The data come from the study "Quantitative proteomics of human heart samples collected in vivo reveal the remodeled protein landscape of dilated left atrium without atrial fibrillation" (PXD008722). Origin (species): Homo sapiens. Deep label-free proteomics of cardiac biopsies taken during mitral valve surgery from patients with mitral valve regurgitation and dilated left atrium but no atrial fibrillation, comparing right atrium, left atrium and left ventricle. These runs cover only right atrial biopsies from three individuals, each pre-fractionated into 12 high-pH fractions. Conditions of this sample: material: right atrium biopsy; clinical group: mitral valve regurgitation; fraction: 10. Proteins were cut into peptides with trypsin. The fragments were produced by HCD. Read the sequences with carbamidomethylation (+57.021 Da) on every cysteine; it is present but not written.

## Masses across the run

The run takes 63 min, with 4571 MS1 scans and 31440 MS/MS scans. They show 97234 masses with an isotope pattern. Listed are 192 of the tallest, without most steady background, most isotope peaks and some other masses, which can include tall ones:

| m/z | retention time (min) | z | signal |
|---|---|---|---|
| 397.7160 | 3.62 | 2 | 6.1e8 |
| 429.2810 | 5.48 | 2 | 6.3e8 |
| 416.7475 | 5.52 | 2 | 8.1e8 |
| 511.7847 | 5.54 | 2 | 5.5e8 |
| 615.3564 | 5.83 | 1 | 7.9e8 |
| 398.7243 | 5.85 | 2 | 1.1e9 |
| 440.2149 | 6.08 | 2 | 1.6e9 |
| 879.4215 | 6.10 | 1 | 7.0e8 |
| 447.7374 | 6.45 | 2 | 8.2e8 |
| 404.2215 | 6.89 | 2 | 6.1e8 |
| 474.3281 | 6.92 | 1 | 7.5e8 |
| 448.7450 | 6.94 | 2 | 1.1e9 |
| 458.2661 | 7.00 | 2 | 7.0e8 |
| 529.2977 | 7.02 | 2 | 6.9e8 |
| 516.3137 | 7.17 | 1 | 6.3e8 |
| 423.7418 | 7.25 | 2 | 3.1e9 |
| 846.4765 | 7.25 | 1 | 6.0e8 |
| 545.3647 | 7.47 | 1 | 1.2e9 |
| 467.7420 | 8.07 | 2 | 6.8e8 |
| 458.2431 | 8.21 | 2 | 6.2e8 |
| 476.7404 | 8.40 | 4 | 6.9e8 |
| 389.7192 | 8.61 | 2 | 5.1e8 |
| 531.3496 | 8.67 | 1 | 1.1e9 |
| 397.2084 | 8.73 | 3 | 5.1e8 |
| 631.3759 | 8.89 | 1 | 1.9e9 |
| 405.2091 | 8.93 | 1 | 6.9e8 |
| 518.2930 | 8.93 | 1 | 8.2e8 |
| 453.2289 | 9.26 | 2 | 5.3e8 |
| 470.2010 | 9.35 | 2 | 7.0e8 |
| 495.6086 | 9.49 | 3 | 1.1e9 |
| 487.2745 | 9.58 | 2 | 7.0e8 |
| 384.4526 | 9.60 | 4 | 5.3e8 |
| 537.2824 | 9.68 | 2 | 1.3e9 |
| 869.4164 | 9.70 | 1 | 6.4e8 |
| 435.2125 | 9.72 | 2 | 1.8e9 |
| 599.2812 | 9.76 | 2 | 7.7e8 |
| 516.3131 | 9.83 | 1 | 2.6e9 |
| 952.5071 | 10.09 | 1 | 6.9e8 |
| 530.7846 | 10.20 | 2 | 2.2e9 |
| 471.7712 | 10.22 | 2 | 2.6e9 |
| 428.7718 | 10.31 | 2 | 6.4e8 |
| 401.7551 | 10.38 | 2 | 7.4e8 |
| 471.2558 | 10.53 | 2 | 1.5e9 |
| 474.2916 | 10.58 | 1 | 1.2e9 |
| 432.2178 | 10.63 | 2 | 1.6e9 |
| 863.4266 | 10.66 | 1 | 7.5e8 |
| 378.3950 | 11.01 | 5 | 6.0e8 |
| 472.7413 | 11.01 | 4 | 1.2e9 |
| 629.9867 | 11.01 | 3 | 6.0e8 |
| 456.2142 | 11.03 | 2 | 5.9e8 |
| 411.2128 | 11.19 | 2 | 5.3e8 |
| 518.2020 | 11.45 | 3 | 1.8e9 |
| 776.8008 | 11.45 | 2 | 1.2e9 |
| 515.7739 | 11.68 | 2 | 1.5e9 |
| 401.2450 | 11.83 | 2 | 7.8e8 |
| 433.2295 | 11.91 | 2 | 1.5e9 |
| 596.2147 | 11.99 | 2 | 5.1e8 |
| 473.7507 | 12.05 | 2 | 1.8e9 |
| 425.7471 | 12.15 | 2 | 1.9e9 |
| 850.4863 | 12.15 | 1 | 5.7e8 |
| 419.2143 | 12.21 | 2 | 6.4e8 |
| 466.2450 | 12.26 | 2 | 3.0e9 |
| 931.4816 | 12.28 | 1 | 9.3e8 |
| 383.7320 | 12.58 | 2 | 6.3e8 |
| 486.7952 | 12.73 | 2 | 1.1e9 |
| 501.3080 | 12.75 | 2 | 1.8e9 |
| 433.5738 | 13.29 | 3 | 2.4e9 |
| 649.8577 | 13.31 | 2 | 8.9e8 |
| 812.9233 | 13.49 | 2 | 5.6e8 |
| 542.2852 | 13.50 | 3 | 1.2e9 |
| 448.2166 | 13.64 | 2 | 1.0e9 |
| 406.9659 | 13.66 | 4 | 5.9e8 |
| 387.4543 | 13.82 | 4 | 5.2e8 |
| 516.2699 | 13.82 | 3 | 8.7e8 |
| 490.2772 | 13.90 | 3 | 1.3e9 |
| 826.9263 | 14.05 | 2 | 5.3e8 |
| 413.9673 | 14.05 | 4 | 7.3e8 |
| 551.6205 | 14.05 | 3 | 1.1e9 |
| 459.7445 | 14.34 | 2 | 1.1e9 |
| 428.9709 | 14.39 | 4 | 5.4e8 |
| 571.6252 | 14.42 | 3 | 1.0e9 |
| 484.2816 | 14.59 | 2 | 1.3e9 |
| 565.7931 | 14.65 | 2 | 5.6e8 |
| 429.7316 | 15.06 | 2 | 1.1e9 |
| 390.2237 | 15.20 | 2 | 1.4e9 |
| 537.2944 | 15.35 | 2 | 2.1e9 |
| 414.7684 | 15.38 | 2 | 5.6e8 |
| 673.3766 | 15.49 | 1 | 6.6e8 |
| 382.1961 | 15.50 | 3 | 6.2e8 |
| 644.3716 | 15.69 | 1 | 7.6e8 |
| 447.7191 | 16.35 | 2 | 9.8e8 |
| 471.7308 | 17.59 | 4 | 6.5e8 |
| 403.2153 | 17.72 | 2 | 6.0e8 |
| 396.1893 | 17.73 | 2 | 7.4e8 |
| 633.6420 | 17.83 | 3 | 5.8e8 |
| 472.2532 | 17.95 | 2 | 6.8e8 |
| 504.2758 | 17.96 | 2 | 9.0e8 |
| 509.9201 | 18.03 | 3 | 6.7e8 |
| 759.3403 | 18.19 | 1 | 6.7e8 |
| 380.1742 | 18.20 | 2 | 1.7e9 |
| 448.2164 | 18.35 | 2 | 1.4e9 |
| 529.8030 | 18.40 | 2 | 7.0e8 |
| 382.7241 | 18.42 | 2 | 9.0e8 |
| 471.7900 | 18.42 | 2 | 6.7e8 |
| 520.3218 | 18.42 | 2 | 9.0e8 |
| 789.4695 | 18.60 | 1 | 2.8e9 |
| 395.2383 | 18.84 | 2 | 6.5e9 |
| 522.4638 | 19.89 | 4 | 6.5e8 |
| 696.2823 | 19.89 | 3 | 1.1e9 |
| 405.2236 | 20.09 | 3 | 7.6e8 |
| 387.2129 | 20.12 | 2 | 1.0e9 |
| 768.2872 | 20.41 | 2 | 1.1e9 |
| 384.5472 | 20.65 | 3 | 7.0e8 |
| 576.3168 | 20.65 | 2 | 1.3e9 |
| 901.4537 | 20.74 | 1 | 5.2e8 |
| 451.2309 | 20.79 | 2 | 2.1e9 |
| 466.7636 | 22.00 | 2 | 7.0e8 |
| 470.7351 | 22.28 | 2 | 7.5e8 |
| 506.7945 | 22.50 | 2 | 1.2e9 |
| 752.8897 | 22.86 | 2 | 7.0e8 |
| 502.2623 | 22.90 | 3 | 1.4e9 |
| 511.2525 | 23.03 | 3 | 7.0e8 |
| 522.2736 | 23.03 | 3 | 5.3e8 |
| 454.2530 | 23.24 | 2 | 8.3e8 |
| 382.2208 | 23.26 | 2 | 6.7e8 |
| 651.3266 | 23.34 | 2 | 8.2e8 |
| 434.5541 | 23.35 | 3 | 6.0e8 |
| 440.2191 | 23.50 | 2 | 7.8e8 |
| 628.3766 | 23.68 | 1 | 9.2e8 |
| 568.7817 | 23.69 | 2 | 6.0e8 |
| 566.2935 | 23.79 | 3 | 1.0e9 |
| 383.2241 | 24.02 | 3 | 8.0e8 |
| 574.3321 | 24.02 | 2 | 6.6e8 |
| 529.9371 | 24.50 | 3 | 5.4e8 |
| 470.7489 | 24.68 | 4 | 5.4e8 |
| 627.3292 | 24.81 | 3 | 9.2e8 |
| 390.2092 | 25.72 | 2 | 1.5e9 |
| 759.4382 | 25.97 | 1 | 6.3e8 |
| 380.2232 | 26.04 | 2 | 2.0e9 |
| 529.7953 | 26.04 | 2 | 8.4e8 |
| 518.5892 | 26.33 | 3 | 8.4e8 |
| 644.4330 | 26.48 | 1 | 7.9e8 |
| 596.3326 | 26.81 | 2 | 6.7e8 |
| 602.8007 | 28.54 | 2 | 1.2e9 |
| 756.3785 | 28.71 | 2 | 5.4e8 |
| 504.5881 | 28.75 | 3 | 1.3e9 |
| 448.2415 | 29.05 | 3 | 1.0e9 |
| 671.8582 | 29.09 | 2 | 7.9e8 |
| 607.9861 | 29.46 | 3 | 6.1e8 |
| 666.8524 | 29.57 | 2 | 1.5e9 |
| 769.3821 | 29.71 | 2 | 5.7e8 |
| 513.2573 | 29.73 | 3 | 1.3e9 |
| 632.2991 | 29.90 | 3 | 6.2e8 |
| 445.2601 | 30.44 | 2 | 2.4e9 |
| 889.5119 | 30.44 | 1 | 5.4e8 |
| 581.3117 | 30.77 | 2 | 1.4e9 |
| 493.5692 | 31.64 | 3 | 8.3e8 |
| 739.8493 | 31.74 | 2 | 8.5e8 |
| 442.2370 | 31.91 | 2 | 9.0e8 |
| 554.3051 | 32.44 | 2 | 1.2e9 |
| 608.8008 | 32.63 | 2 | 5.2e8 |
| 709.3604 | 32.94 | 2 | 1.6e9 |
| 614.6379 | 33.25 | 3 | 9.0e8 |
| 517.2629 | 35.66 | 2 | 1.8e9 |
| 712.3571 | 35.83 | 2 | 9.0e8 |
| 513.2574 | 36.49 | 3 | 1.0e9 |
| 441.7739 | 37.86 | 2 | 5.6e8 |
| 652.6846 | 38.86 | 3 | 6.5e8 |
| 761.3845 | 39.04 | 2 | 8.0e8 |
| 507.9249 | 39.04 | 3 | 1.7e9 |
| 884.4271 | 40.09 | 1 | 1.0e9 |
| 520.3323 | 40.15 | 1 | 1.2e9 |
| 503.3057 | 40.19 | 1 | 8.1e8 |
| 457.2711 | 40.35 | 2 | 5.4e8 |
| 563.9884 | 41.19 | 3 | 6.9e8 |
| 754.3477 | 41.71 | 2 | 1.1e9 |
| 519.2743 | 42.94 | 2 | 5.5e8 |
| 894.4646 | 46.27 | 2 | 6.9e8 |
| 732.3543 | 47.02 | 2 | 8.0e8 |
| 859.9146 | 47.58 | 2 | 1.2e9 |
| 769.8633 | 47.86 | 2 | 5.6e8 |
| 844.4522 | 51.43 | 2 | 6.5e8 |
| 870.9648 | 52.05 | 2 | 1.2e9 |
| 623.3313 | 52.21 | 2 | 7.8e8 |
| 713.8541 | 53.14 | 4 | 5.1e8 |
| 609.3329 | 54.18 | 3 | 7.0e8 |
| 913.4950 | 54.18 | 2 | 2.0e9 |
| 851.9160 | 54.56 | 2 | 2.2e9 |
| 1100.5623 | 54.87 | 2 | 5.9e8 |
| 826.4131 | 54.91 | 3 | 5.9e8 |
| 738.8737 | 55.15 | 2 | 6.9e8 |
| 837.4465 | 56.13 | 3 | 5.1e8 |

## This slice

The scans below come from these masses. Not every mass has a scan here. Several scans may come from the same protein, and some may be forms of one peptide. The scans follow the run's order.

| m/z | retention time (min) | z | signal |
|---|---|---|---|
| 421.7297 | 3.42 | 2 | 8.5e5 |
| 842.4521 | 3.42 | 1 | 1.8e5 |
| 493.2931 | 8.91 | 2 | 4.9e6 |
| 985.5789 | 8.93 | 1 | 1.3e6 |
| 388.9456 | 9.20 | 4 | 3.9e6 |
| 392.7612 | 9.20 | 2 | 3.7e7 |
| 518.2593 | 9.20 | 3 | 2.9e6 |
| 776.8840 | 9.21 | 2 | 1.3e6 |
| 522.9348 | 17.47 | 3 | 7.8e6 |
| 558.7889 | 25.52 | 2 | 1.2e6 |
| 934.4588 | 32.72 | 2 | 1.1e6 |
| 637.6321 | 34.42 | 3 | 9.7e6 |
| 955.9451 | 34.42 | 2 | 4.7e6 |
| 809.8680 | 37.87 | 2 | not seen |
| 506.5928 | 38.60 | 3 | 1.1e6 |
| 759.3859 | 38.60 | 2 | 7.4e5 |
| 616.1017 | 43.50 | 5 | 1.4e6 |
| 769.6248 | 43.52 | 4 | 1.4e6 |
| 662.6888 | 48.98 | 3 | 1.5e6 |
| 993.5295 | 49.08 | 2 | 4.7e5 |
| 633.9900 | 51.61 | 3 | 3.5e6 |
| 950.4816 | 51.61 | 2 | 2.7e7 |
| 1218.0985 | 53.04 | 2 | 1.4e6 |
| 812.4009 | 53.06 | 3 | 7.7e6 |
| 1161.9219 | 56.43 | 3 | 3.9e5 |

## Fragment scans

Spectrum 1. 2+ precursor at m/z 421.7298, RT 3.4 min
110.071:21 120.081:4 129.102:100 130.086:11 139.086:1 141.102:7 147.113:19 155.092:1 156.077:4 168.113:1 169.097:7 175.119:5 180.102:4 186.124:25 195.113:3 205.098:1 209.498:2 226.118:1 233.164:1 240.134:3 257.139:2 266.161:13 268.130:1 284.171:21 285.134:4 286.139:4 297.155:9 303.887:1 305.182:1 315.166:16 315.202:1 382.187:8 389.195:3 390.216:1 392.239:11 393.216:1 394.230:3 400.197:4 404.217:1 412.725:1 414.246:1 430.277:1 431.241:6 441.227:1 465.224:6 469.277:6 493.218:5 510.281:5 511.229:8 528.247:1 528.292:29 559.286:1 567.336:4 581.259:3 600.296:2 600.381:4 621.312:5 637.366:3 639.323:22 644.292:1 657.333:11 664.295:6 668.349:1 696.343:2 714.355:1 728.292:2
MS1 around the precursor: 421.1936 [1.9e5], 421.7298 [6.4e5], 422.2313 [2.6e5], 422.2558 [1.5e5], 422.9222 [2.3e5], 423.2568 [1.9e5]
Peptide call: GKEPFHK - almost certain, 99%
From: Homeobox protein cut-like 1 (CUX1, P39880)
Explained peaks: 110.071 imm. H | 120.081 imm. F | 129.102 y1-H2O | 130.086 y1-NH3 | 147.113 y1 | 168.113 b2-H2O | 169.097 b2-NH3 | 186.124 b2 | 257.139 int. FH-CO | 266.161 y2-H2O | 284.171 y2 | 285.134 int. FH | 297.155 b3-H2O | 315.166 b3 | 382.187 int. PFH | 393.216 y6^2 | 412.725 precursor-H2O^2 | 431.241 y3 | 510.281 y4-H2O | 511.229 int. EPFH | 528.292 y4 | 559.286 b5 | 639.323 y5-H2O | 657.333 y5 | 668.349 a6 | 696.343 b6

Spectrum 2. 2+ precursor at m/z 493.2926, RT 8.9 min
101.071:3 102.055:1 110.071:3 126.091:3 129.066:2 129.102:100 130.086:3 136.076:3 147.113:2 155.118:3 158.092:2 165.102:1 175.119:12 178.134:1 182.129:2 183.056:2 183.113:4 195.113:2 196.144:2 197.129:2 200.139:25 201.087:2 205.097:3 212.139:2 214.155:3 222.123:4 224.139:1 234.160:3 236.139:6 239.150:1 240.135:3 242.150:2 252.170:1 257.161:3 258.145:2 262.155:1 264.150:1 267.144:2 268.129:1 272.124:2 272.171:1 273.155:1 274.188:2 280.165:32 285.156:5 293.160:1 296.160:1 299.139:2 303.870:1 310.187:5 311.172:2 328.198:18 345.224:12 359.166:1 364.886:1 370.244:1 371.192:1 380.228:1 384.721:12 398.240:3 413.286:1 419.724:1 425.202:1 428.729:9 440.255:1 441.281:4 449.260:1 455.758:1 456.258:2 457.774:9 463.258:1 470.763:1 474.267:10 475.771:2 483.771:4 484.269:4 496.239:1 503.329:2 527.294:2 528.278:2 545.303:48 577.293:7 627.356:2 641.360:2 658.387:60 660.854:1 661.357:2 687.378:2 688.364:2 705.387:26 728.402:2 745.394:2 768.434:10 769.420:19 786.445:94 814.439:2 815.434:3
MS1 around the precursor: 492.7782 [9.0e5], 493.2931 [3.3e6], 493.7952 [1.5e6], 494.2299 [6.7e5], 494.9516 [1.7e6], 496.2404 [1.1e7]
Peptide call: AKQIAEAVR - almost certain, 99%
From: Mitofusin-2 (MFN2, O95140)
Explained peaks: 101.071 imm. Q | 102.055 imm. E | 158.092 y1-NH3 | 175.119 y1 | 182.129 b2-H2O | 183.113 b2-NH3 | 200.139 b2 | 201.087 int. AE | 212.139 b4-H2O^2 | 214.155 int. QI-CO | 242.150 int. QI | 257.161 y2-NH3 | 264.150 y5-H2O^2 | 272.124 int. AEA | 273.155 y5^2 | 274.188 y2 | 310.187 b3-H2O | 311.172 b3-NH3 | 328.198 b3 | 345.224 y3 | 370.244 int. KQI | 371.192 int. AEAV | 384.721 y7-H2O^2 | 413.286 a4 | 441.281 b4 | 449.260 y8-NH3^2 | 456.258 y4-H2O | 457.774 y8^2 | 474.267 y4 | 527.294 y5-H2O | 528.278 y5-NH3 | 545.303 y5 | 641.360 b6 | 658.387 y6 | 768.434 y7-H2O | 769.420 y7-NH3 | 786.445 y7

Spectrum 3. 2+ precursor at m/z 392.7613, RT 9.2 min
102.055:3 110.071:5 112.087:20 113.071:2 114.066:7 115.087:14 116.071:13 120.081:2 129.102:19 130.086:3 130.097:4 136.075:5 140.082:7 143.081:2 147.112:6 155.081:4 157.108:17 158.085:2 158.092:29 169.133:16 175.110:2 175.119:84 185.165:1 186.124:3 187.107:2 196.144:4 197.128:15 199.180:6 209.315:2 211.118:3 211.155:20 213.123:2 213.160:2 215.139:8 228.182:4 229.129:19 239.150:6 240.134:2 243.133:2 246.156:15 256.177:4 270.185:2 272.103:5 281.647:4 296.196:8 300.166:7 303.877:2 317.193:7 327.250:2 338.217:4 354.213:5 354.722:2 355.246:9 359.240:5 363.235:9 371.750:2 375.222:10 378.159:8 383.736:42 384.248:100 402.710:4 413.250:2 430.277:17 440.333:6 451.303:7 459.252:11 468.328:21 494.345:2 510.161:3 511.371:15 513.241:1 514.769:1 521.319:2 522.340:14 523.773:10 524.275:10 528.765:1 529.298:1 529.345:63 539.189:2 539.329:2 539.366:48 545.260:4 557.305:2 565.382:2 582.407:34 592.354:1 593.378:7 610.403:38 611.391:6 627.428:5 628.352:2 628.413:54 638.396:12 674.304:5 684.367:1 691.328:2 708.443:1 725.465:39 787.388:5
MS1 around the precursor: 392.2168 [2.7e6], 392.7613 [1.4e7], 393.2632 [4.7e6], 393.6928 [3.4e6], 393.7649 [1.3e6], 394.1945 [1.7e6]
Peptide call: RVVLAAR - almost certain, 99%
From: Transmembrane protein 143 (TMEM143, Q96AN5)
Explained peaks: 112.087 imm. R-NH3 | 115.087 int. AA-CO | 143.081 int. AA | 157.108 y1-H2O | 158.092 y1-NH3 | 175.119 y1 | 185.165 int. VL-CO | 213.160 int. VL | 228.182 a2 | 229.129 y2-NH3 | 239.150 b2-NH3 | 246.156 y2 | 256.177 b2 | 270.185 b5^2 | 300.166 y3-NH3 | 317.193 y3 | 327.250 a3 | 338.217 b3-NH3 | 355.246 b3 | 384.248 precursor-NH3^2 | 413.250 y4-NH3 | 430.277 y4 | 440.333 a4 | 451.303 b4-NH3 | 468.328 b4 | 511.371 a5 | 522.340 b5-NH3 | 529.345 y5 | 539.366 b5 | 582.407 a6 | 593.378 b6-NH3 | 610.403 b6 | 611.391 y6-NH3 | 628.413 y6

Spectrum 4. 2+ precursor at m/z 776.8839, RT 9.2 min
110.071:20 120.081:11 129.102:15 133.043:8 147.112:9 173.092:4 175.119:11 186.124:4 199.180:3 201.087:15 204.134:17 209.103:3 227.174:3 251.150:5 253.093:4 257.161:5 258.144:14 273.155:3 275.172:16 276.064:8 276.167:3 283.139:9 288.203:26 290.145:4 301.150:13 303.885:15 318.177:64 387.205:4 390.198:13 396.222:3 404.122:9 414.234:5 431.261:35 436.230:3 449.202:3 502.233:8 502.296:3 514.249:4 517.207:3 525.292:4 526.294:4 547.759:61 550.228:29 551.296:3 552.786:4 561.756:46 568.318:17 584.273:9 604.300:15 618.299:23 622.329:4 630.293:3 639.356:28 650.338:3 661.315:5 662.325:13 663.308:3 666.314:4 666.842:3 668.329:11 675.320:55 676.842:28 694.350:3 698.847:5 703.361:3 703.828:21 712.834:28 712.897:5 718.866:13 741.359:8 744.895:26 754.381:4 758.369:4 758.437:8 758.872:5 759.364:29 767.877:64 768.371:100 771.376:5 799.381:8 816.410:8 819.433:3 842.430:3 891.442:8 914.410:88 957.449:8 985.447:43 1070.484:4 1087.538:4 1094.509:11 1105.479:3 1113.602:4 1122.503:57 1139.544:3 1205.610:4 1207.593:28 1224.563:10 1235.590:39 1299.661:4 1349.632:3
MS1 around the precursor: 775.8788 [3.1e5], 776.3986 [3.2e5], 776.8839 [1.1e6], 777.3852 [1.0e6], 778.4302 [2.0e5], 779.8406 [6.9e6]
Peptide call: AEFTGRHDAHLNGK - almost certain, 99%
From: Apolipoprotein B-100 (APOB, P04114)
Explained peaks: 110.071 imm. H | 120.081 imm. F | 129.102 y1-H2O | 147.112 y1 | 173.092 a2 | 186.124 y2-H2O | 201.087 b2 | 204.134 y2 | 209.103 int. AH | 251.150 int. HL | 253.093 int. HD | 301.150 y3-NH3 | 318.177 y3 | 414.234 y4-NH3 | 431.261 y4 | 436.230 int. AHLN | 449.202 b4 | 551.296 y5-NH3 | 552.786 y10^2 | 561.756 b10^2 | 568.318 y5 | 618.299 b11^2 | 622.329 y6-NH3 | 639.356 y6 | 662.325 b6 | 666.314 b12-H2O^2 | 668.329 y12-NH3^2 | 675.320 b12^2 | 676.842 y12^2 | 703.828 b13^2 | 741.359 y13^2 | 754.381 y7 | 767.877 precursor-H2O^2 | 768.371 precursor-NH3^2 | 799.381 b7 | 891.442 y8 | 914.410 b8 | 957.449 a9 | 985.447 b9 | 1087.538 y10-NH3 | 1094.509 a10 | 1105.479 b10-NH3 | 1122.503 b10 | 1205.610 y11 | 1207.593 a11 | 1235.590 b11 | 1349.632 b12

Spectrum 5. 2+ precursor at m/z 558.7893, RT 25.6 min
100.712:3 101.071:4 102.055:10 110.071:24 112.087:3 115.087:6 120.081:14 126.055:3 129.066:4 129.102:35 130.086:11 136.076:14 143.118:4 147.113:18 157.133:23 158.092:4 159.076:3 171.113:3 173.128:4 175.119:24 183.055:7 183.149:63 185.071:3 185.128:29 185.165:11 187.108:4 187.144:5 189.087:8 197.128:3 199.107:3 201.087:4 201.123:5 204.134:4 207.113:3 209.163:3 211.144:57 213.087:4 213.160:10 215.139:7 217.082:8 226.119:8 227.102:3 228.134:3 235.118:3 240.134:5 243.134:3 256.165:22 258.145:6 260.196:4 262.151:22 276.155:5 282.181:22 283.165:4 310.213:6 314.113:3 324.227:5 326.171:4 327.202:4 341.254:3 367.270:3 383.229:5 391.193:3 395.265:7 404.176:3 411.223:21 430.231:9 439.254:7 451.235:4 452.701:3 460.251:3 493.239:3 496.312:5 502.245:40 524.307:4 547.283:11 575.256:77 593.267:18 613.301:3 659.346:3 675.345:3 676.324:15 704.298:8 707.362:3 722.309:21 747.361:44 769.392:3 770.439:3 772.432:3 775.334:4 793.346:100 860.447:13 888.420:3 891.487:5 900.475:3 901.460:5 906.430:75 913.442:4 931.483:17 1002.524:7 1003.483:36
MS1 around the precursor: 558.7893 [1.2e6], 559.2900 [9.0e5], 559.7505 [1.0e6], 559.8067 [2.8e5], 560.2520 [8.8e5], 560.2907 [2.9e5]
Peptide call: IPLAEW[+15.9949]ESR - highly likely, 90%
From: Cytochrome b-c1 complex subunit 1, mitochondrial (UQCRC1, P31930)
Explained peaks: 102.055 imm. E | 112.087 imm. R-NH3 | 157.133 int. LA-CO | 158.092 y1-NH3 | 175.119 y1 | 183.149 a2 | 185.128 int. LA | 189.087 int. ES-CO | 201.087 int. AE | 211.144 b2 | 217.082 int. ES | 262.151 y2 | 282.181 int. PLA | 324.227 b3 | 367.270 a4 | 391.193 y3 | 395.265 b4 | 411.223 int. PLAE | 493.239 y8-H2O^2 | 496.312 a5 | 502.245 y8^2 | 524.307 b5 | 575.256 y4-H2O | 593.267 y4 | 613.301 int. PLAEW[+15.9949] | 704.298 y5-H2O | 722.309 y5 | 775.334 y6-H2O | 793.346 y6 | 888.420 y7-H2O | 906.430 y7 | 1003.483 y8

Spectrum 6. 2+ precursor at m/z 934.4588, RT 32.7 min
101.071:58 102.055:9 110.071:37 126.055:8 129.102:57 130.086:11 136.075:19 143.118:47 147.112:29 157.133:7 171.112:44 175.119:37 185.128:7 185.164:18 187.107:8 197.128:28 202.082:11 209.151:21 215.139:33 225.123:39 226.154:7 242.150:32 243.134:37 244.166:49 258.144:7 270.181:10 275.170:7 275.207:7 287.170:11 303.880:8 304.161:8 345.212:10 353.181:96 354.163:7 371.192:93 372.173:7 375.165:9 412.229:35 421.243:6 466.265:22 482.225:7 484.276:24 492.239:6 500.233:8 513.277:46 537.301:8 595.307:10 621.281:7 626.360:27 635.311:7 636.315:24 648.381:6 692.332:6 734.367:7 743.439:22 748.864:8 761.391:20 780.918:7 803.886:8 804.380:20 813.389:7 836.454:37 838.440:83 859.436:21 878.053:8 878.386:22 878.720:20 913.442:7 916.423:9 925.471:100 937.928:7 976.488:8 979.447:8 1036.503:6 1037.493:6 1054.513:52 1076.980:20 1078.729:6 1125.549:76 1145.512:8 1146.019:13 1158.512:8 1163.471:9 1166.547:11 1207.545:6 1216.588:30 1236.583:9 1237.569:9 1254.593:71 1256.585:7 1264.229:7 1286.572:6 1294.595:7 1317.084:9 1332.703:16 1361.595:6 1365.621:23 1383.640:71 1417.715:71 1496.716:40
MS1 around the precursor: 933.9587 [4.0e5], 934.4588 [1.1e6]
Peptide call: ELQLEEAESPDITHQK selected as M+1 - almost certain, 99%
From: Trafficking kinesin-binding protein 1 (TRAK1, Q9UPV9)
Explained peaks: 101.071 imm. Q | 102.055 a1 | 110.071 imm. H | 129.102 y1-H2O | 130.086 y1-NH3 | 147.112 y1 | 215.139 a2 | 225.123 b2-H2O | 242.150 int. LQ | 243.134 b2 | 258.144 y2-NH3 | 275.170 y2 | 353.181 b3-H2O | 354.163 b3-NH3 | 371.192 b3 | 372.173 int. LEE | 412.229 y3 | 466.265 b4-H2O | 484.276 b4 | 500.233 int. QLEE | 513.277 y4 | 595.307 b5-H2O | 626.360 y5 | 692.332 int. PDITHQ | 748.864 y13^2 | 803.886 y14-H2O^2 | 804.380 y14-NH3^2 | 813.389 b7 | 838.440 y7 | 925.471 y8 | 1036.503 y9-H2O | 1037.493 y9-NH3 | 1054.513 y9 | 1125.549 y10 | 1236.583 y11-H2O | 1237.569 y11-NH3 | 1254.593 y11 | 1365.621 y12-H2O | 1383.640 y12 | 1496.716 y13

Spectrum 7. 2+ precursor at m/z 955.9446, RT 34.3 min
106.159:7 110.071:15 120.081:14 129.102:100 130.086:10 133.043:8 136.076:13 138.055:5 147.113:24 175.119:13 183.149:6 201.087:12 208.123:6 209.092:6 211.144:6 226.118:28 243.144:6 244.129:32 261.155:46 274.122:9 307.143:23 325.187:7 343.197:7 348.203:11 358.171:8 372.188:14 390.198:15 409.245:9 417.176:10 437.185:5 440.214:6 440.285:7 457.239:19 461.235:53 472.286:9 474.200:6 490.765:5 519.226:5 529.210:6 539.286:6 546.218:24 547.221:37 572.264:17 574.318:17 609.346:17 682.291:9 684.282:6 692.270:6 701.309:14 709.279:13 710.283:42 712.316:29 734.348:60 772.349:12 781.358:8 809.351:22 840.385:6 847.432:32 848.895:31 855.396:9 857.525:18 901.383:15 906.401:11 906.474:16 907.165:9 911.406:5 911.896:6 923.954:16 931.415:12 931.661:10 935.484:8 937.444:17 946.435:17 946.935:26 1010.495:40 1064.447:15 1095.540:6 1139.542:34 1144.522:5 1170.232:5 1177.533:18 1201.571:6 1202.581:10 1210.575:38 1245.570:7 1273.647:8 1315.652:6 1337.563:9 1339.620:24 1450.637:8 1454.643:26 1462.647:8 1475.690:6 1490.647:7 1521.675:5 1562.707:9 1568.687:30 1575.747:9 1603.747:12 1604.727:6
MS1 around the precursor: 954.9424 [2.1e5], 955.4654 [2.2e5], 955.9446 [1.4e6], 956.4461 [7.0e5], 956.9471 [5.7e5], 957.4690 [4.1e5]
Peptide call: VDKNDEAEYICIAENK - almost certain, 99%
From: Neural cell adhesion molecule 1 (NCAM1, P13591)
Explained peaks: 129.102 y1-H2O | 130.086 y1-NH3 | 133.043 imm. C(cam) | 136.076 imm. Y | 147.113 y1 | 201.087 int. EA | 243.144 y2-H2O | 244.129 y2-NH3 | 261.155 y2 | 274.122 int. IC | 325.187 b3-H2O | 343.197 b3 | 358.171 int. DKN | 372.188 y3-H2O | 390.198 y3 | 437.185 int. YIC | 440.214 b4-NH3 | 457.239 b4 | 461.235 y4 | 474.200 int. CIAE | 572.264 b5 | 574.318 y5 | 684.282 b6-NH3 | 701.309 b6 | 734.348 y6 | 772.349 b7 | 840.385 y14-NH3^2 | 847.432 y7 | 848.895 y14^2 | 901.383 b8 | 906.401 y15^2 | 946.935 precursor-H2O^2 | 1010.495 y8 | 1064.447 b9 | 1139.542 y9 | 1177.533 b10 | 1210.575 y10 | 1337.563 b11 | 1339.620 y11 | 1450.637 b12 | 1454.643 y12 | 1521.675 b13 | 1568.687 y13

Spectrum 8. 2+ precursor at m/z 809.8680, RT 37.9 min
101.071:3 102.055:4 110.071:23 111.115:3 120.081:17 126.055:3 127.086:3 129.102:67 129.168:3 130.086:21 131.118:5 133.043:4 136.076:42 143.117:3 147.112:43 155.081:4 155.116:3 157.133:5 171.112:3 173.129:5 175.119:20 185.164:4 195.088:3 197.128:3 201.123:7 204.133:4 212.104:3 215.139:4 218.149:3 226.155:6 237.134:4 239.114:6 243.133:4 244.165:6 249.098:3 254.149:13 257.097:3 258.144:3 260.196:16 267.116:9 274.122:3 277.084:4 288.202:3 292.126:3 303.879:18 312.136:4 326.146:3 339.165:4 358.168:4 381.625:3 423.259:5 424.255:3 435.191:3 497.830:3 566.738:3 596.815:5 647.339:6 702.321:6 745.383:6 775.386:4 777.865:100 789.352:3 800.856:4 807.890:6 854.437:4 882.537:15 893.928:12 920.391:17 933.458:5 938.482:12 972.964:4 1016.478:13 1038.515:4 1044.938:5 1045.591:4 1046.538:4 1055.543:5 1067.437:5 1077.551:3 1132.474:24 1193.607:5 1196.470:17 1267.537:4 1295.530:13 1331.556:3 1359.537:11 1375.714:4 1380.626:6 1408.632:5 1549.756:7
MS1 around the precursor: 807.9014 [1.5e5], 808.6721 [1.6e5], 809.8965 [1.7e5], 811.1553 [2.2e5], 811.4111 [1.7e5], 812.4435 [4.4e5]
Peptide call: GMLREDSMM[+15.9949]EYLK - highly likely, 95%
From: Radixin (RDX, P35241)
Explained peaks: 102.055 imm. E | 129.102 y1-H2O | 130.086 y1-NH3 | 136.076 imm. Y | 147.112 y1 | 260.196 y2 | 423.259 y3 | 702.321 b6 | 777.865 precursor-CH4SO^2 | 789.352 b7 | 800.856 precursor-H2O^2 | 920.391 b8 | 1067.437 b9 | 1132.474 b10-CH4SO | 1196.470 b10 | 1295.530 b11-CH4SO | 1359.537 b11

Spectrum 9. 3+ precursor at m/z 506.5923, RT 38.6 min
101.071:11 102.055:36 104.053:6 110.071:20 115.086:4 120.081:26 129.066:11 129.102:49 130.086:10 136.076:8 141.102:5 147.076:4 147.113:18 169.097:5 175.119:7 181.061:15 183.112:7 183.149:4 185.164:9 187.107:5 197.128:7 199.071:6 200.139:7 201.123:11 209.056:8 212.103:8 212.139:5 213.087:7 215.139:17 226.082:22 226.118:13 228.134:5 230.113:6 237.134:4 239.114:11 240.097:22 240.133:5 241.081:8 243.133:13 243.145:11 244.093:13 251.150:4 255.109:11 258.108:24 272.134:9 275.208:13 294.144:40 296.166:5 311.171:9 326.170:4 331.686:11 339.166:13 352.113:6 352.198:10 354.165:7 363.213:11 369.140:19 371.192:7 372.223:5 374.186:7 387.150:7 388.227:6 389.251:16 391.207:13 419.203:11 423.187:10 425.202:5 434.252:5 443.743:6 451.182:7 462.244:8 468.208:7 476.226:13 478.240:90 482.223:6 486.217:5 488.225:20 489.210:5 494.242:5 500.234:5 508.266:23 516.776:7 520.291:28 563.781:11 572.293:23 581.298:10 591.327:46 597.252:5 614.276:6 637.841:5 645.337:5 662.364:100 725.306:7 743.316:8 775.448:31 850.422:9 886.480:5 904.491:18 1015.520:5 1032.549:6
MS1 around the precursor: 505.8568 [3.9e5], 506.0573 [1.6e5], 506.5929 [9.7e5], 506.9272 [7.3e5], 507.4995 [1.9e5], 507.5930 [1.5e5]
Peptide call: ENLEQEIAAMNKK - almost certain, 99%
From: Mitofusin-2 (MFN2, O95140)
Explained peaks: 101.071 imm. Q | 102.055 a1 | 104.053 imm. M | 129.102 y1-H2O | 130.086 y1-NH3 | 147.113 y1 | 200.139 int. NL-CO | 215.139 int. LE-CO | 226.082 b2-H2O | 228.134 int. NL | 230.113 int. EQ-CO | 240.097 int. EQ-H2O | 243.133 int. LE | 243.145 int. NK | 244.093 b2 | 258.108 int. EQ | 275.208 y2 | 296.166 y5^2 | 331.686 y6^2 | 339.166 b3-H2O | 369.140 int. EQE-H2O | 371.192 int. LEQ | 372.223 y3-NH3 | 374.186 int. MNK | 387.150 int. EQE | 388.227 y7^2 | 389.251 y3 | 443.743 y8-H2O^2 | 468.208 b4-H2O | 486.217 b4 | 500.234 int. LEQE | 508.266 y9-NH3^2 | 516.776 y9^2 | 520.291 y4 | 572.293 y10-H2O^2 | 581.298 y10^2 | 591.327 y5 | 597.252 b5-NH3 | 614.276 b5 | 637.841 y11^2 | 645.337 y6-NH3 | 662.364 y6 | 725.306 b6-H2O | 743.316 b6 | 775.448 y7 | 886.480 y8-H2O | 904.491 y8 | 1015.520 y9-NH3 | 1032.549 y9

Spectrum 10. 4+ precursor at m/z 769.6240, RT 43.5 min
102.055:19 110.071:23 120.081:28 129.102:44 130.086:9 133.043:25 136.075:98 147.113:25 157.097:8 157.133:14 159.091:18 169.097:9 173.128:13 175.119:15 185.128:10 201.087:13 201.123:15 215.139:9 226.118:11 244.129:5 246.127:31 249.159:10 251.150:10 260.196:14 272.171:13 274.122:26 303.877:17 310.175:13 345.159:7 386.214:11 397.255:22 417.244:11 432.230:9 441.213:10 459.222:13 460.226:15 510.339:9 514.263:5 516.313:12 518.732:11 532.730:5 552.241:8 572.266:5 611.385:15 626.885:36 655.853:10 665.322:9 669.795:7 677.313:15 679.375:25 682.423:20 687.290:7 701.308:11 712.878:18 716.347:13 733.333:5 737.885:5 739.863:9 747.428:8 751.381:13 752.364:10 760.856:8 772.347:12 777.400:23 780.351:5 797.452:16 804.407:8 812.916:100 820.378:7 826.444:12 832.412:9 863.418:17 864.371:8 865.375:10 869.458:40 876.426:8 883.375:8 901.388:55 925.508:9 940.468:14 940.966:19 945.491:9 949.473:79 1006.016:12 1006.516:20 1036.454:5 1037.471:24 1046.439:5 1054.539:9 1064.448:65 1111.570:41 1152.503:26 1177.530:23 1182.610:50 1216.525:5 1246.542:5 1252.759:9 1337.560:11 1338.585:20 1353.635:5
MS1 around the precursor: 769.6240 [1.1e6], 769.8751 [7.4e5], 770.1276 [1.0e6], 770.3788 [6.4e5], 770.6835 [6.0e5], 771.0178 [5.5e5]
Peptide call: VDKNDEAEYICIAENKAGEQDATIHLK selected as M+1 - almost certain, 99%
From: Neural cell adhesion molecule 1 (NCAM1, P13591)
Explained peaks: 102.055 imm. E | 110.071 imm. H | 129.102 y1-H2O | 130.086 y1-NH3 | 133.043 imm. C(cam) | 136.075 imm. Y | 147.113 y1 | 157.133 int. IA-CO | 185.128 int. IA | 201.087 int. EA | 215.139 int. TI | 244.129 int. DK | 246.127 int. IC-CO | 251.150 int. IH | 260.196 y2 | 274.122 int. IC | 345.159 int. CIA | 397.255 y3 | 510.339 y4 | 532.730 b9^2 | 572.266 b5 | 611.385 y5 | 655.853 y12^2 | 682.423 y6 | 701.308 b6 | 712.878 y13^2 | 772.347 b7 | 777.400 y14^2 | 797.452 y7 | 804.407 y15-NH3^2 | 812.916 y15^2 | 869.458 y16^2 | 883.375 b8-H2O | 901.388 b8 | 925.508 y8 | 940.468 y17-H2O^2 | 940.966 y17-NH3^2 | 949.473 y17^2 | 1006.016 y18^2 | 1006.516 y18^2 isotope | 1036.454 a9 | 1046.439 b9-H2O | 1064.448 b9 | 1111.570 y10 | 1177.530 b10 | 1182.610 y11 | 1337.560 b11

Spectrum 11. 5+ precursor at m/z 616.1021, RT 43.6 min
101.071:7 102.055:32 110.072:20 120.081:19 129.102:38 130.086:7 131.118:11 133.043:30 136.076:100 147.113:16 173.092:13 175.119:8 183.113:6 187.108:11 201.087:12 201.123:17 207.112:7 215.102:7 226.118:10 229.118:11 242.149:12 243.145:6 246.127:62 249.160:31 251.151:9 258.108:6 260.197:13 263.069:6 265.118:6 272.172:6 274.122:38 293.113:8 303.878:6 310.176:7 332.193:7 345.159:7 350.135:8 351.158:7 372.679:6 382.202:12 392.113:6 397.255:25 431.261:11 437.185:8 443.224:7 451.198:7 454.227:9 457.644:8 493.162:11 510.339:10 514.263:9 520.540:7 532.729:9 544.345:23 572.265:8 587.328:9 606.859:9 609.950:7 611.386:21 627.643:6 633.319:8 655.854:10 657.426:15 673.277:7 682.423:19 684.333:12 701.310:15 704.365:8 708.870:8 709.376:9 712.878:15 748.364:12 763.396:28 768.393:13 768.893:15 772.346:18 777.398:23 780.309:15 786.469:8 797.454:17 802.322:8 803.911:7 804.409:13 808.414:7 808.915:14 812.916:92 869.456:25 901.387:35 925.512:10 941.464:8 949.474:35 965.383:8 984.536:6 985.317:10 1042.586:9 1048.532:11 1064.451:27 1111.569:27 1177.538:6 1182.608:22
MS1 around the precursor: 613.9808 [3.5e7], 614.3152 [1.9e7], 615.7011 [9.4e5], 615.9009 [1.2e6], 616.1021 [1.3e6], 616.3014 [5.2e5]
Peptide call: VDKNDEAEYICIAENKAGEQDATIHLK selected as M+2 - almost certain, 99%
From: Neural cell adhesion molecule 1 (NCAM1, P13591)
Explained peaks: 101.071 imm. Q | 102.055 imm. E | 110.072 imm. H | 129.102 y1-H2O | 130.086 y1-NH3 | 133.043 imm. C(cam) | 136.076 imm. Y | 147.113 y1 | 173.092 int. AT | 187.108 a2 | 201.087 int. EA | 215.102 b2 | 243.145 int. KN | 246.127 int. IC-CO | 251.151 int. IH | 258.108 int. EQ | 260.197 y2 | 265.118 int. EY-CO | 274.122 int. IC | 293.113 int. EY | 345.159 int. CIA | 351.158 b6^2 | 397.255 y3 | 437.185 int. YIC | 443.224 int. AENK | 451.198 b8^2 | 510.339 y4 | 532.729 b9^2 | 572.265 b5 | 611.386 y5 | 633.319 y17^3 | 655.854 y12^2 | 682.423 y6 | 701.310 b6 | 704.365 y13-NH3^2 | 712.878 y13^2 | 772.346 b7 | 777.398 y14^2 | 797.454 y7 | 803.911 y15-H2O^2 | 804.409 y15-NH3^2 | 812.916 y15^2 | 869.456 y16^2 | 901.387 b8 | 925.512 y8 | 949.474 y17^2 | 1064.451 b9 | 1111.569 y10 | 1177.538 b10 | 1182.608 y11

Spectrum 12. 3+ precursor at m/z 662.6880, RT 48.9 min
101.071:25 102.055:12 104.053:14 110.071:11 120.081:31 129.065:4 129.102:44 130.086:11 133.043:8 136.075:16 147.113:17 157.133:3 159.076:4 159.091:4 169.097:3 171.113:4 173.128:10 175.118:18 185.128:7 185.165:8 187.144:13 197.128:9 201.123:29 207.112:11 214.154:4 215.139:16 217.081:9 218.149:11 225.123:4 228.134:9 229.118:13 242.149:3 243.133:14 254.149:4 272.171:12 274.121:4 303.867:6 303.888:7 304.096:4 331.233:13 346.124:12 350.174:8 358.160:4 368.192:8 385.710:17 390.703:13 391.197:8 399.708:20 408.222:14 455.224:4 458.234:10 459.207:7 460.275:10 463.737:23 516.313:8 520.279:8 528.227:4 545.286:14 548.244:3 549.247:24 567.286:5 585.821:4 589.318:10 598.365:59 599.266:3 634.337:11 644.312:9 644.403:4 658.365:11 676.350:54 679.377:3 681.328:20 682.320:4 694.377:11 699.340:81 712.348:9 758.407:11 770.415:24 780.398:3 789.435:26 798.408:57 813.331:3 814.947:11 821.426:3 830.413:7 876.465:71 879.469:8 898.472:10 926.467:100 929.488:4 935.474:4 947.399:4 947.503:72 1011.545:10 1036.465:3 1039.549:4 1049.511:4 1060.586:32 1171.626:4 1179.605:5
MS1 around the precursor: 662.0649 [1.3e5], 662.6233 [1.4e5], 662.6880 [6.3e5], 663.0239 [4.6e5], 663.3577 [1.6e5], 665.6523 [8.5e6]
Peptide call: ELRDANVQIASISEELAK - almost certain, 98%
From: Trafficking kinesin-binding protein 1 (TRAK1, Q9UPV9)
Explained peaks: 101.071 imm. Q | 102.055 a1 | 129.102 y1-H2O | 130.086 y1-NH3 | 147.113 y1 | 157.133 int. IA-CO | 159.076 int. AS | 185.128 int. IA | 201.123 y2-NH3 | 214.154 int. QI-CO | 215.139 a2 | 217.081 int. SE | 218.149 y2 | 225.123 b2-H2O | 228.134 int. VQ | 242.149 int. QI | 243.133 b2 | 331.233 y3 | 346.124 int. SEE | 350.174 b6^2 | 390.703 b7-H2O^2 | 391.197 b7-NH3^2 | 399.708 b7^2 | 455.224 b8-NH3^2 | 459.207 int. ISEE | 460.275 y4 | 463.737 b8^2 | 520.279 b9^2 | 567.286 b5-H2O | 585.821 y11-H2O^2 | 589.318 y5 | 676.350 y6 | 681.328 b6-H2O | 682.320 b6-NH3 | 699.340 b6 | 770.415 a7 | 780.398 b7-H2O | 789.435 y7 | 798.408 b7 | 876.465 y8 | 898.472 a8 | 926.467 b8 | 929.488 y9-H2O | 947.503 y9 | 1039.549 b9 | 1060.586 y10 | 1171.626 y11-NH3 | 1179.605 b11-H2O
Probable second peptide in the scan: GDMMCVNQNGGYLCIPR, 3+, precursor 662.29. Ions: 175.118 y1 | 272.171 y2 | 304.096 b3 | 545.286 y4 | 658.365 y5 | 821.426 y6 | 935.474 y8 | 1049.511 y9

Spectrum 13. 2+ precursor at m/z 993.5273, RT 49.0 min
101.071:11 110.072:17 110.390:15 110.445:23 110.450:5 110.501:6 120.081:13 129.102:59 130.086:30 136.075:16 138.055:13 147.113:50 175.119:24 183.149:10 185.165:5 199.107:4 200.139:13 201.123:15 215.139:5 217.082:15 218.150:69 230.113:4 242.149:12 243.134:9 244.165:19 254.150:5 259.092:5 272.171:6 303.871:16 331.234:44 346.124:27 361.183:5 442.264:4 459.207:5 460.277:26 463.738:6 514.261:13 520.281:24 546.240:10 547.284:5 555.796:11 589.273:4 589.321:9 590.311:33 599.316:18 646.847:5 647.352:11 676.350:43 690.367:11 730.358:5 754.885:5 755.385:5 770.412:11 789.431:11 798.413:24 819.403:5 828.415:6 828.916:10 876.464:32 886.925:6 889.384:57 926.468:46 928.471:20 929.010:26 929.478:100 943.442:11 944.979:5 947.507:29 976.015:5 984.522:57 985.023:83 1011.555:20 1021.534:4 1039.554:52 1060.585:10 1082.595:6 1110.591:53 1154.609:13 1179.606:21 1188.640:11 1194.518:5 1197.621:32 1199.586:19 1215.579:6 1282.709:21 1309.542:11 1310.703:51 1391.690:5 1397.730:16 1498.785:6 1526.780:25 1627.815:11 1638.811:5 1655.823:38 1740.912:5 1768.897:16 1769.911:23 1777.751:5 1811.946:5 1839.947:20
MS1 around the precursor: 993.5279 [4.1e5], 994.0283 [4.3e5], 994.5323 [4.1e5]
Same neutral mass as scan 12, in a different charge state and at about the same time. Recurring here: that scan's y3, y4, y5, y6, y7, y8, y9 and y10.
Peptide call: ELRDANVQIASISEELAK - almost certain, 99%
From: Trafficking kinesin-binding protein 1 (TRAK1, Q9UPV9)
Explained peaks: 101.071 imm. Q | 129.102 y1-H2O | 130.086 y1-NH3 | 147.113 y1 | 200.139 y2-H2O | 201.123 y2-NH3 | 215.139 a2 | 217.082 int. SE | 218.150 y2 | 242.149 int. QI | 243.134 b2 | 259.092 int. EE | 331.234 y3 | 346.124 int. SEE | 442.264 y4-H2O | 459.207 int. ISEE | 460.277 y4 | 514.261 b4 | 520.281 b9^2 | 547.284 b10-NH3^2 | 555.796 b10^2 | 589.321 y5 | 590.311 b11-H2O^2 | 599.316 b11^2 | 646.847 b12-H2O^2 | 676.350 y6 | 690.367 b13-H2O^2 | 754.885 b14-H2O^2 | 755.385 b14-NH3^2 | 770.412 a7 | 789.431 y7 | 798.413 b7 | 819.403 b15-H2O^2 | 828.415 b15^2 | 828.916 b15^2 isotope | 876.464 y8 | 926.468 b8 | 929.010 y17^2 | 947.507 y9 | 984.522 precursor-H2O^2 | 985.023 precursor-NH3^2 | 1011.555 a9 | 1021.534 b9-H2O | 1039.554 b9 | 1060.585 y10 | 1082.595 a10 | 1110.591 b10 | 1179.606 b11-H2O | 1188.640 y11 | 1197.621 b11 | 1282.709 a12 | 1310.703 b12 | 1397.730 b13 | 1498.785 a14 | 1526.780 b14 | 1638.811 b15-NH3 | 1655.823 b15 | 1740.912 a16 | 1768.897 b16 | 1769.911 b16 isotope | 1811.946 a17 | 1839.947 b17

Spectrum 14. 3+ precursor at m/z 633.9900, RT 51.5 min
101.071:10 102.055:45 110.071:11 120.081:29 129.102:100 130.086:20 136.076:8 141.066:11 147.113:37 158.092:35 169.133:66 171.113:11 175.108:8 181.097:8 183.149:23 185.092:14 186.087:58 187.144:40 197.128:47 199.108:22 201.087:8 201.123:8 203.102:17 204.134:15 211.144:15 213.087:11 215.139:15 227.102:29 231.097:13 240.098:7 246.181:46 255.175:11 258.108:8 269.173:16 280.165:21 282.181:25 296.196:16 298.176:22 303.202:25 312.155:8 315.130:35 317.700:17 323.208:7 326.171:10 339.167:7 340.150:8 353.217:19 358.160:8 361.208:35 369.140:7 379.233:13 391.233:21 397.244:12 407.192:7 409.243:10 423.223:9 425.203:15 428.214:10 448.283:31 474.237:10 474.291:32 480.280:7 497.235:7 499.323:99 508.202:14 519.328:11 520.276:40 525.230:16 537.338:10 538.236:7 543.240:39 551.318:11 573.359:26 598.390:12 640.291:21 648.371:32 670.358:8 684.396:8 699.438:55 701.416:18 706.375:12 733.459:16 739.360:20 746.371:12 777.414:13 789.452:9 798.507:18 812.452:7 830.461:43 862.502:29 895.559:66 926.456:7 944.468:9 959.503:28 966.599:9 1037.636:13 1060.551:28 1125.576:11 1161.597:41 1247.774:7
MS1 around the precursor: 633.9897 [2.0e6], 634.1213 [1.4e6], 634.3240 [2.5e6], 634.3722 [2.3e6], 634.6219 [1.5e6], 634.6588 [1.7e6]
Peptide call: NAELDPVTTEEQVLDVK - almost certain, 99%
From: Mitofusin-2 (MFN2, O95140)
Explained peaks: 101.071 imm. Q | 102.055 imm. E | 129.102 y1-H2O | 130.086 y1-NH3 | 147.113 y1 | 158.092 a2 | 186.087 b2 | 246.181 y2 | 280.165 int. PVT-H2O | 298.176 int. PVT | 312.155 int. DPV | 315.130 b3 | 326.171 int. LDP | 340.150 int. ELD-H2O | 358.160 int. ELD | 361.208 y3 | 428.214 b4 | 474.291 y4 | 525.230 b5-H2O | 543.240 b5 | 573.359 y5 | 640.291 b6 | 670.358 y12-H2O^2 | 684.396 y6-NH3 | 701.416 y6 | 739.360 b7 | 812.452 y7-H2O | 830.461 y7 | 959.503 y8 | 1060.551 y9 | 1161.597 y10

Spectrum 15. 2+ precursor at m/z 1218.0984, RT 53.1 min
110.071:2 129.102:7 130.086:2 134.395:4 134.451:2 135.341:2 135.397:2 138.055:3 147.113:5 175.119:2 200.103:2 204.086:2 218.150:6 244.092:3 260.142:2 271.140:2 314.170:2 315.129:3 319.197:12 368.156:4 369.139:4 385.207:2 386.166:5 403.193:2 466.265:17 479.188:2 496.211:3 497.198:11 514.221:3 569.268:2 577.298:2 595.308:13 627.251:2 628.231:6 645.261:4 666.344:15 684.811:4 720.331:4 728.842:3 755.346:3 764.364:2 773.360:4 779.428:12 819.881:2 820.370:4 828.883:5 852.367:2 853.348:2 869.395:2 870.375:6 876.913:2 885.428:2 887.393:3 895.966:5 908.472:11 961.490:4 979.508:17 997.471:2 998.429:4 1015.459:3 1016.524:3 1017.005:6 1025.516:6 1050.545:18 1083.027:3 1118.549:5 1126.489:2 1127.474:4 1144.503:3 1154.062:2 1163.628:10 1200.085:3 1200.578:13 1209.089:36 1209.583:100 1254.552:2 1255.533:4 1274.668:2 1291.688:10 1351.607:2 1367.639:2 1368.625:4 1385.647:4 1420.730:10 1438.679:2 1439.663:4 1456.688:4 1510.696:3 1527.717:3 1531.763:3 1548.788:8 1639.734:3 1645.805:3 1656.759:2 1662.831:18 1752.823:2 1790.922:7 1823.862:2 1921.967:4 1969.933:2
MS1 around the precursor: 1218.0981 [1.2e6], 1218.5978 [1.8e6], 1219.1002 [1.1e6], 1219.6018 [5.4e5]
Peptide call: QAADQMKNQEQLAAELAEFTAK - almost certain, 99%
From: Radixin (RDX, P35241)
Explained peaks: 129.102 y1-H2O | 130.086 y1-NH3 | 147.113 y1 | 200.103 b2 | 218.150 y2 | 244.092 int. DQ | 260.142 int. MK | 271.140 b3 | 314.170 int. AEL | 315.129 int. ADQ | 319.197 y3 | 368.156 b4-H2O | 369.139 b4-NH3 | 385.207 int. LAAE | 386.166 b4 | 466.265 y4 | 496.211 b5-H2O | 497.198 b5-NH3 | 514.221 b5 | 577.298 y5-H2O | 595.308 y5 | 627.251 b6-H2O | 645.261 b6 | 666.344 y6 | 684.811 b12-NH3^2 | 720.331 b13-NH3^2 | 728.842 b13^2 | 755.346 b7-H2O | 764.364 b14^2 | 773.360 b7 | 779.428 y7 | 819.881 b15-H2O^2 | 820.370 b15-NH3^2 | 828.883 b15^2 | 869.395 b8-H2O | 870.375 b8-NH3 | 876.913 b16-NH3^2 | 885.428 b16^2 | 895.966 y16^2 | 908.472 y8 | 961.490 y17^2 | 979.508 y9 | 998.429 b9-NH3 | 1015.459 b9 | 1017.005 y18-NH3^2 | 1025.516 y18^2 | 1050.545 y10 | 1083.027 y19^2 | 1118.549 y20^2 | 1126.489 b10-H2O | 1127.474 b10-NH3 | 1144.503 b10 | 1154.062 y21^2 | 1163.628 y11 | 1209.089 precursor-H2O^2 | 1209.583 precursor-NH3^2 | 1254.552 b11-H2O | 1255.533 b11-NH3 | 1274.668 y12-NH3 | 1291.688 y12 | 1367.639 b12-H2O | 1368.625 b12-NH3 | 1385.647 b12 | 1420.730 y13 | 1438.679 b13-H2O | 1439.663 b13-NH3 | 1456.688 b13 | 1510.696 b14-NH3 | 1527.717 b14 | 1531.763 y14-NH3 | 1548.788 y14 | 1639.734 b15-NH3 | 1645.805 y15-NH3 | 1656.759 b15 | 1662.831 y15 | 1752.823 b16-NH3 | 1790.922 y16 | 1823.862 b17-NH3 | 1921.967 y17 | 1969.933 b18

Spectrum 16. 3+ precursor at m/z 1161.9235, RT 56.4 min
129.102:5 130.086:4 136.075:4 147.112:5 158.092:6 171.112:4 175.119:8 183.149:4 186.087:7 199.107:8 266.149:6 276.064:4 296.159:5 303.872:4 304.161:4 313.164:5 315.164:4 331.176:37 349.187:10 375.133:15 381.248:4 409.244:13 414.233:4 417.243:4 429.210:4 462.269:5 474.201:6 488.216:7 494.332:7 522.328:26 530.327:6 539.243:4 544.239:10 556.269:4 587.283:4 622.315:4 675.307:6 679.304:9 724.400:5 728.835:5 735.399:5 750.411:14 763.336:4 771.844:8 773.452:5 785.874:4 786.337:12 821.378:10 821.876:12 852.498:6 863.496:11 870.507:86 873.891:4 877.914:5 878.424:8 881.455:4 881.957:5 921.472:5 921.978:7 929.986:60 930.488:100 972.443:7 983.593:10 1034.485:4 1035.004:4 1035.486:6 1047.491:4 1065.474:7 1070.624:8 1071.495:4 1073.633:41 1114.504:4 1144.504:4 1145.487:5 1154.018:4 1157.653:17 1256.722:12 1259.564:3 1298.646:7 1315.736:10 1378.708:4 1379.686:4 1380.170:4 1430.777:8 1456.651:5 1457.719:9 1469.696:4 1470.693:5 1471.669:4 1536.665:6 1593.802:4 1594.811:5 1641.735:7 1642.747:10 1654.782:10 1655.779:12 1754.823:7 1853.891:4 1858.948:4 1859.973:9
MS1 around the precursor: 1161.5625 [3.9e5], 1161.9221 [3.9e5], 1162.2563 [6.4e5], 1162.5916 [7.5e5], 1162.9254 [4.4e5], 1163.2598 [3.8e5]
Peptide call: NAPTPQEFREGEDAVIVCDVVSSLPPTIIW[+15.9949]K - highly likely, 90%
From: Neural cell adhesion molecule 1 (NCAM1, P13591)
Explained peaks: 129.102 y1-H2O | 130.086 y1-NH3 | 147.112 y1 | 158.092 a2 | 186.087 b2 | 296.159 int. PTP | 331.176 y2-H2O | 349.187 y2 | 375.133 int. VCD | 409.244 int. LPPT | 462.269 y3 | 474.201 int. VCDV | 488.216 int. IVCD | 522.328 int. PPTII | 724.400 int. PPTIIW[+15.9949] | 763.336 b14-NH3^2 | 771.844 b14^2 | 773.452 y6 | 821.378 b15^2 | 821.876 b15^2 isotope | 852.498 y7-H2O | 870.507 y7 | 877.914 b16^2 | 983.593 y8 | 1070.624 y9 | 1114.504 b20^2 | 1157.653 y10 | 1256.722 y11 | 1641.735 b15 | 1642.747 b15 isotope | 1754.823 b16 | 1853.891 b17

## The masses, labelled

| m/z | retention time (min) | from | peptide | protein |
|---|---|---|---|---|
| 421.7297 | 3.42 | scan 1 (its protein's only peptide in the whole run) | GKEPFHK | CUX1 (rests on one peptide) |
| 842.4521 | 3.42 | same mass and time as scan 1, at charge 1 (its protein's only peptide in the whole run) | GKEPFHK | CUX1 (rests on one peptide) |
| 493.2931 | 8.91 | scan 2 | AKQIAEAVR | MFN2 |
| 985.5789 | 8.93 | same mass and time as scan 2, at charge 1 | AKQIAEAVR | MFN2 |
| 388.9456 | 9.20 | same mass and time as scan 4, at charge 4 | AEFTGRHDAHLNGK | APOB |
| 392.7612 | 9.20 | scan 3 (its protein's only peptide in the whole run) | RVVLAAR | TMEM143 (rests on one peptide) |
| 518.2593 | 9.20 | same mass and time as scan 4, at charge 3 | AEFTGRHDAHLNGK | APOB |
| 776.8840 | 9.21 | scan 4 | AEFTGRHDAHLNGK | APOB |
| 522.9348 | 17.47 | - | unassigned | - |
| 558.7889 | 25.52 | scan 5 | IPLAEW[+15.9949]ESR | UQCRC1 |
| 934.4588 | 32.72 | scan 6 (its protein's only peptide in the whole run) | ELQLEEAESPDITHQK selected as M+1 | TRAK1 (rests on one peptide) |
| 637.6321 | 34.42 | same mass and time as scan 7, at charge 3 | VDKNDEAEYICIAENK | NCAM1 |
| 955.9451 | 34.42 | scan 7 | VDKNDEAEYICIAENK | NCAM1 |
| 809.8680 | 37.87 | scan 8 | GMLREDSMM[+15.9949]EYLK | RDX |
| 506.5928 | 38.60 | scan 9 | ENLEQEIAAMNKK | MFN2 |
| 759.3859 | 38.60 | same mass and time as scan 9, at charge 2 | ENLEQEIAAMNKK | MFN2 |
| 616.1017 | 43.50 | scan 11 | VDKNDEAEYICIAENKAGEQDATIHLK selected as M+2 | NCAM1 |
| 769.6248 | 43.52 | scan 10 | VDKNDEAEYICIAENKAGEQDATIHLK selected as M+1 | NCAM1 |
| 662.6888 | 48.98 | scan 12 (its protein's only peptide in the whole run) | ELRDANVQIASISEELAK | TRAK1 (rests on one peptide) |
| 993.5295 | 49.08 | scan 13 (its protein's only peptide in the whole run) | ELRDANVQIASISEELAK | TRAK1 (rests on one peptide) |
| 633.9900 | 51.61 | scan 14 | NAELDPVTTEEQVLDVK | MFN2 |
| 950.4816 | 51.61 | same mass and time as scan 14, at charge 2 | NAELDPVTTEEQVLDVK | MFN2 |
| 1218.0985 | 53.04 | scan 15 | QAADQMKNQEQLAAELAEFTAK | RDX |
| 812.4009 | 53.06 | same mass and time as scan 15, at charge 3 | QAADQMKNQEQLAAELAEFTAK | RDX |
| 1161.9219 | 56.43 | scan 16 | NAPTPQEFREGEDAVIVCDVVSSLPPTIIW[+15.9949]K | NCAM1 |

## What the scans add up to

- Scans 2, 9 and 14: 3 peptides of Mitofusin-2 (MFN2, O95140). These scans cover residues 63-79, 365-373 and 708-720 of its 757 residues.
- Scans 6, 12 and 13: 2 peptides of Trafficking kinesin-binding protein 1 (TRAK1, Q9UPV9). These scans cover residues 255-272 and 385-400 of its 953 residues.
- Scans 7, 10, 11 and 16: 3 peptides of Neural cell adhesion molecule 1 (NCAM1, P13591). These scans cover residues 122-152 and 277-303 of its 858 residues.
- Scans 8 and 15: 2 peptides of Radixin (RDX, P35241). These scans cover residues 181-193 and 406-427 of its 583 residues.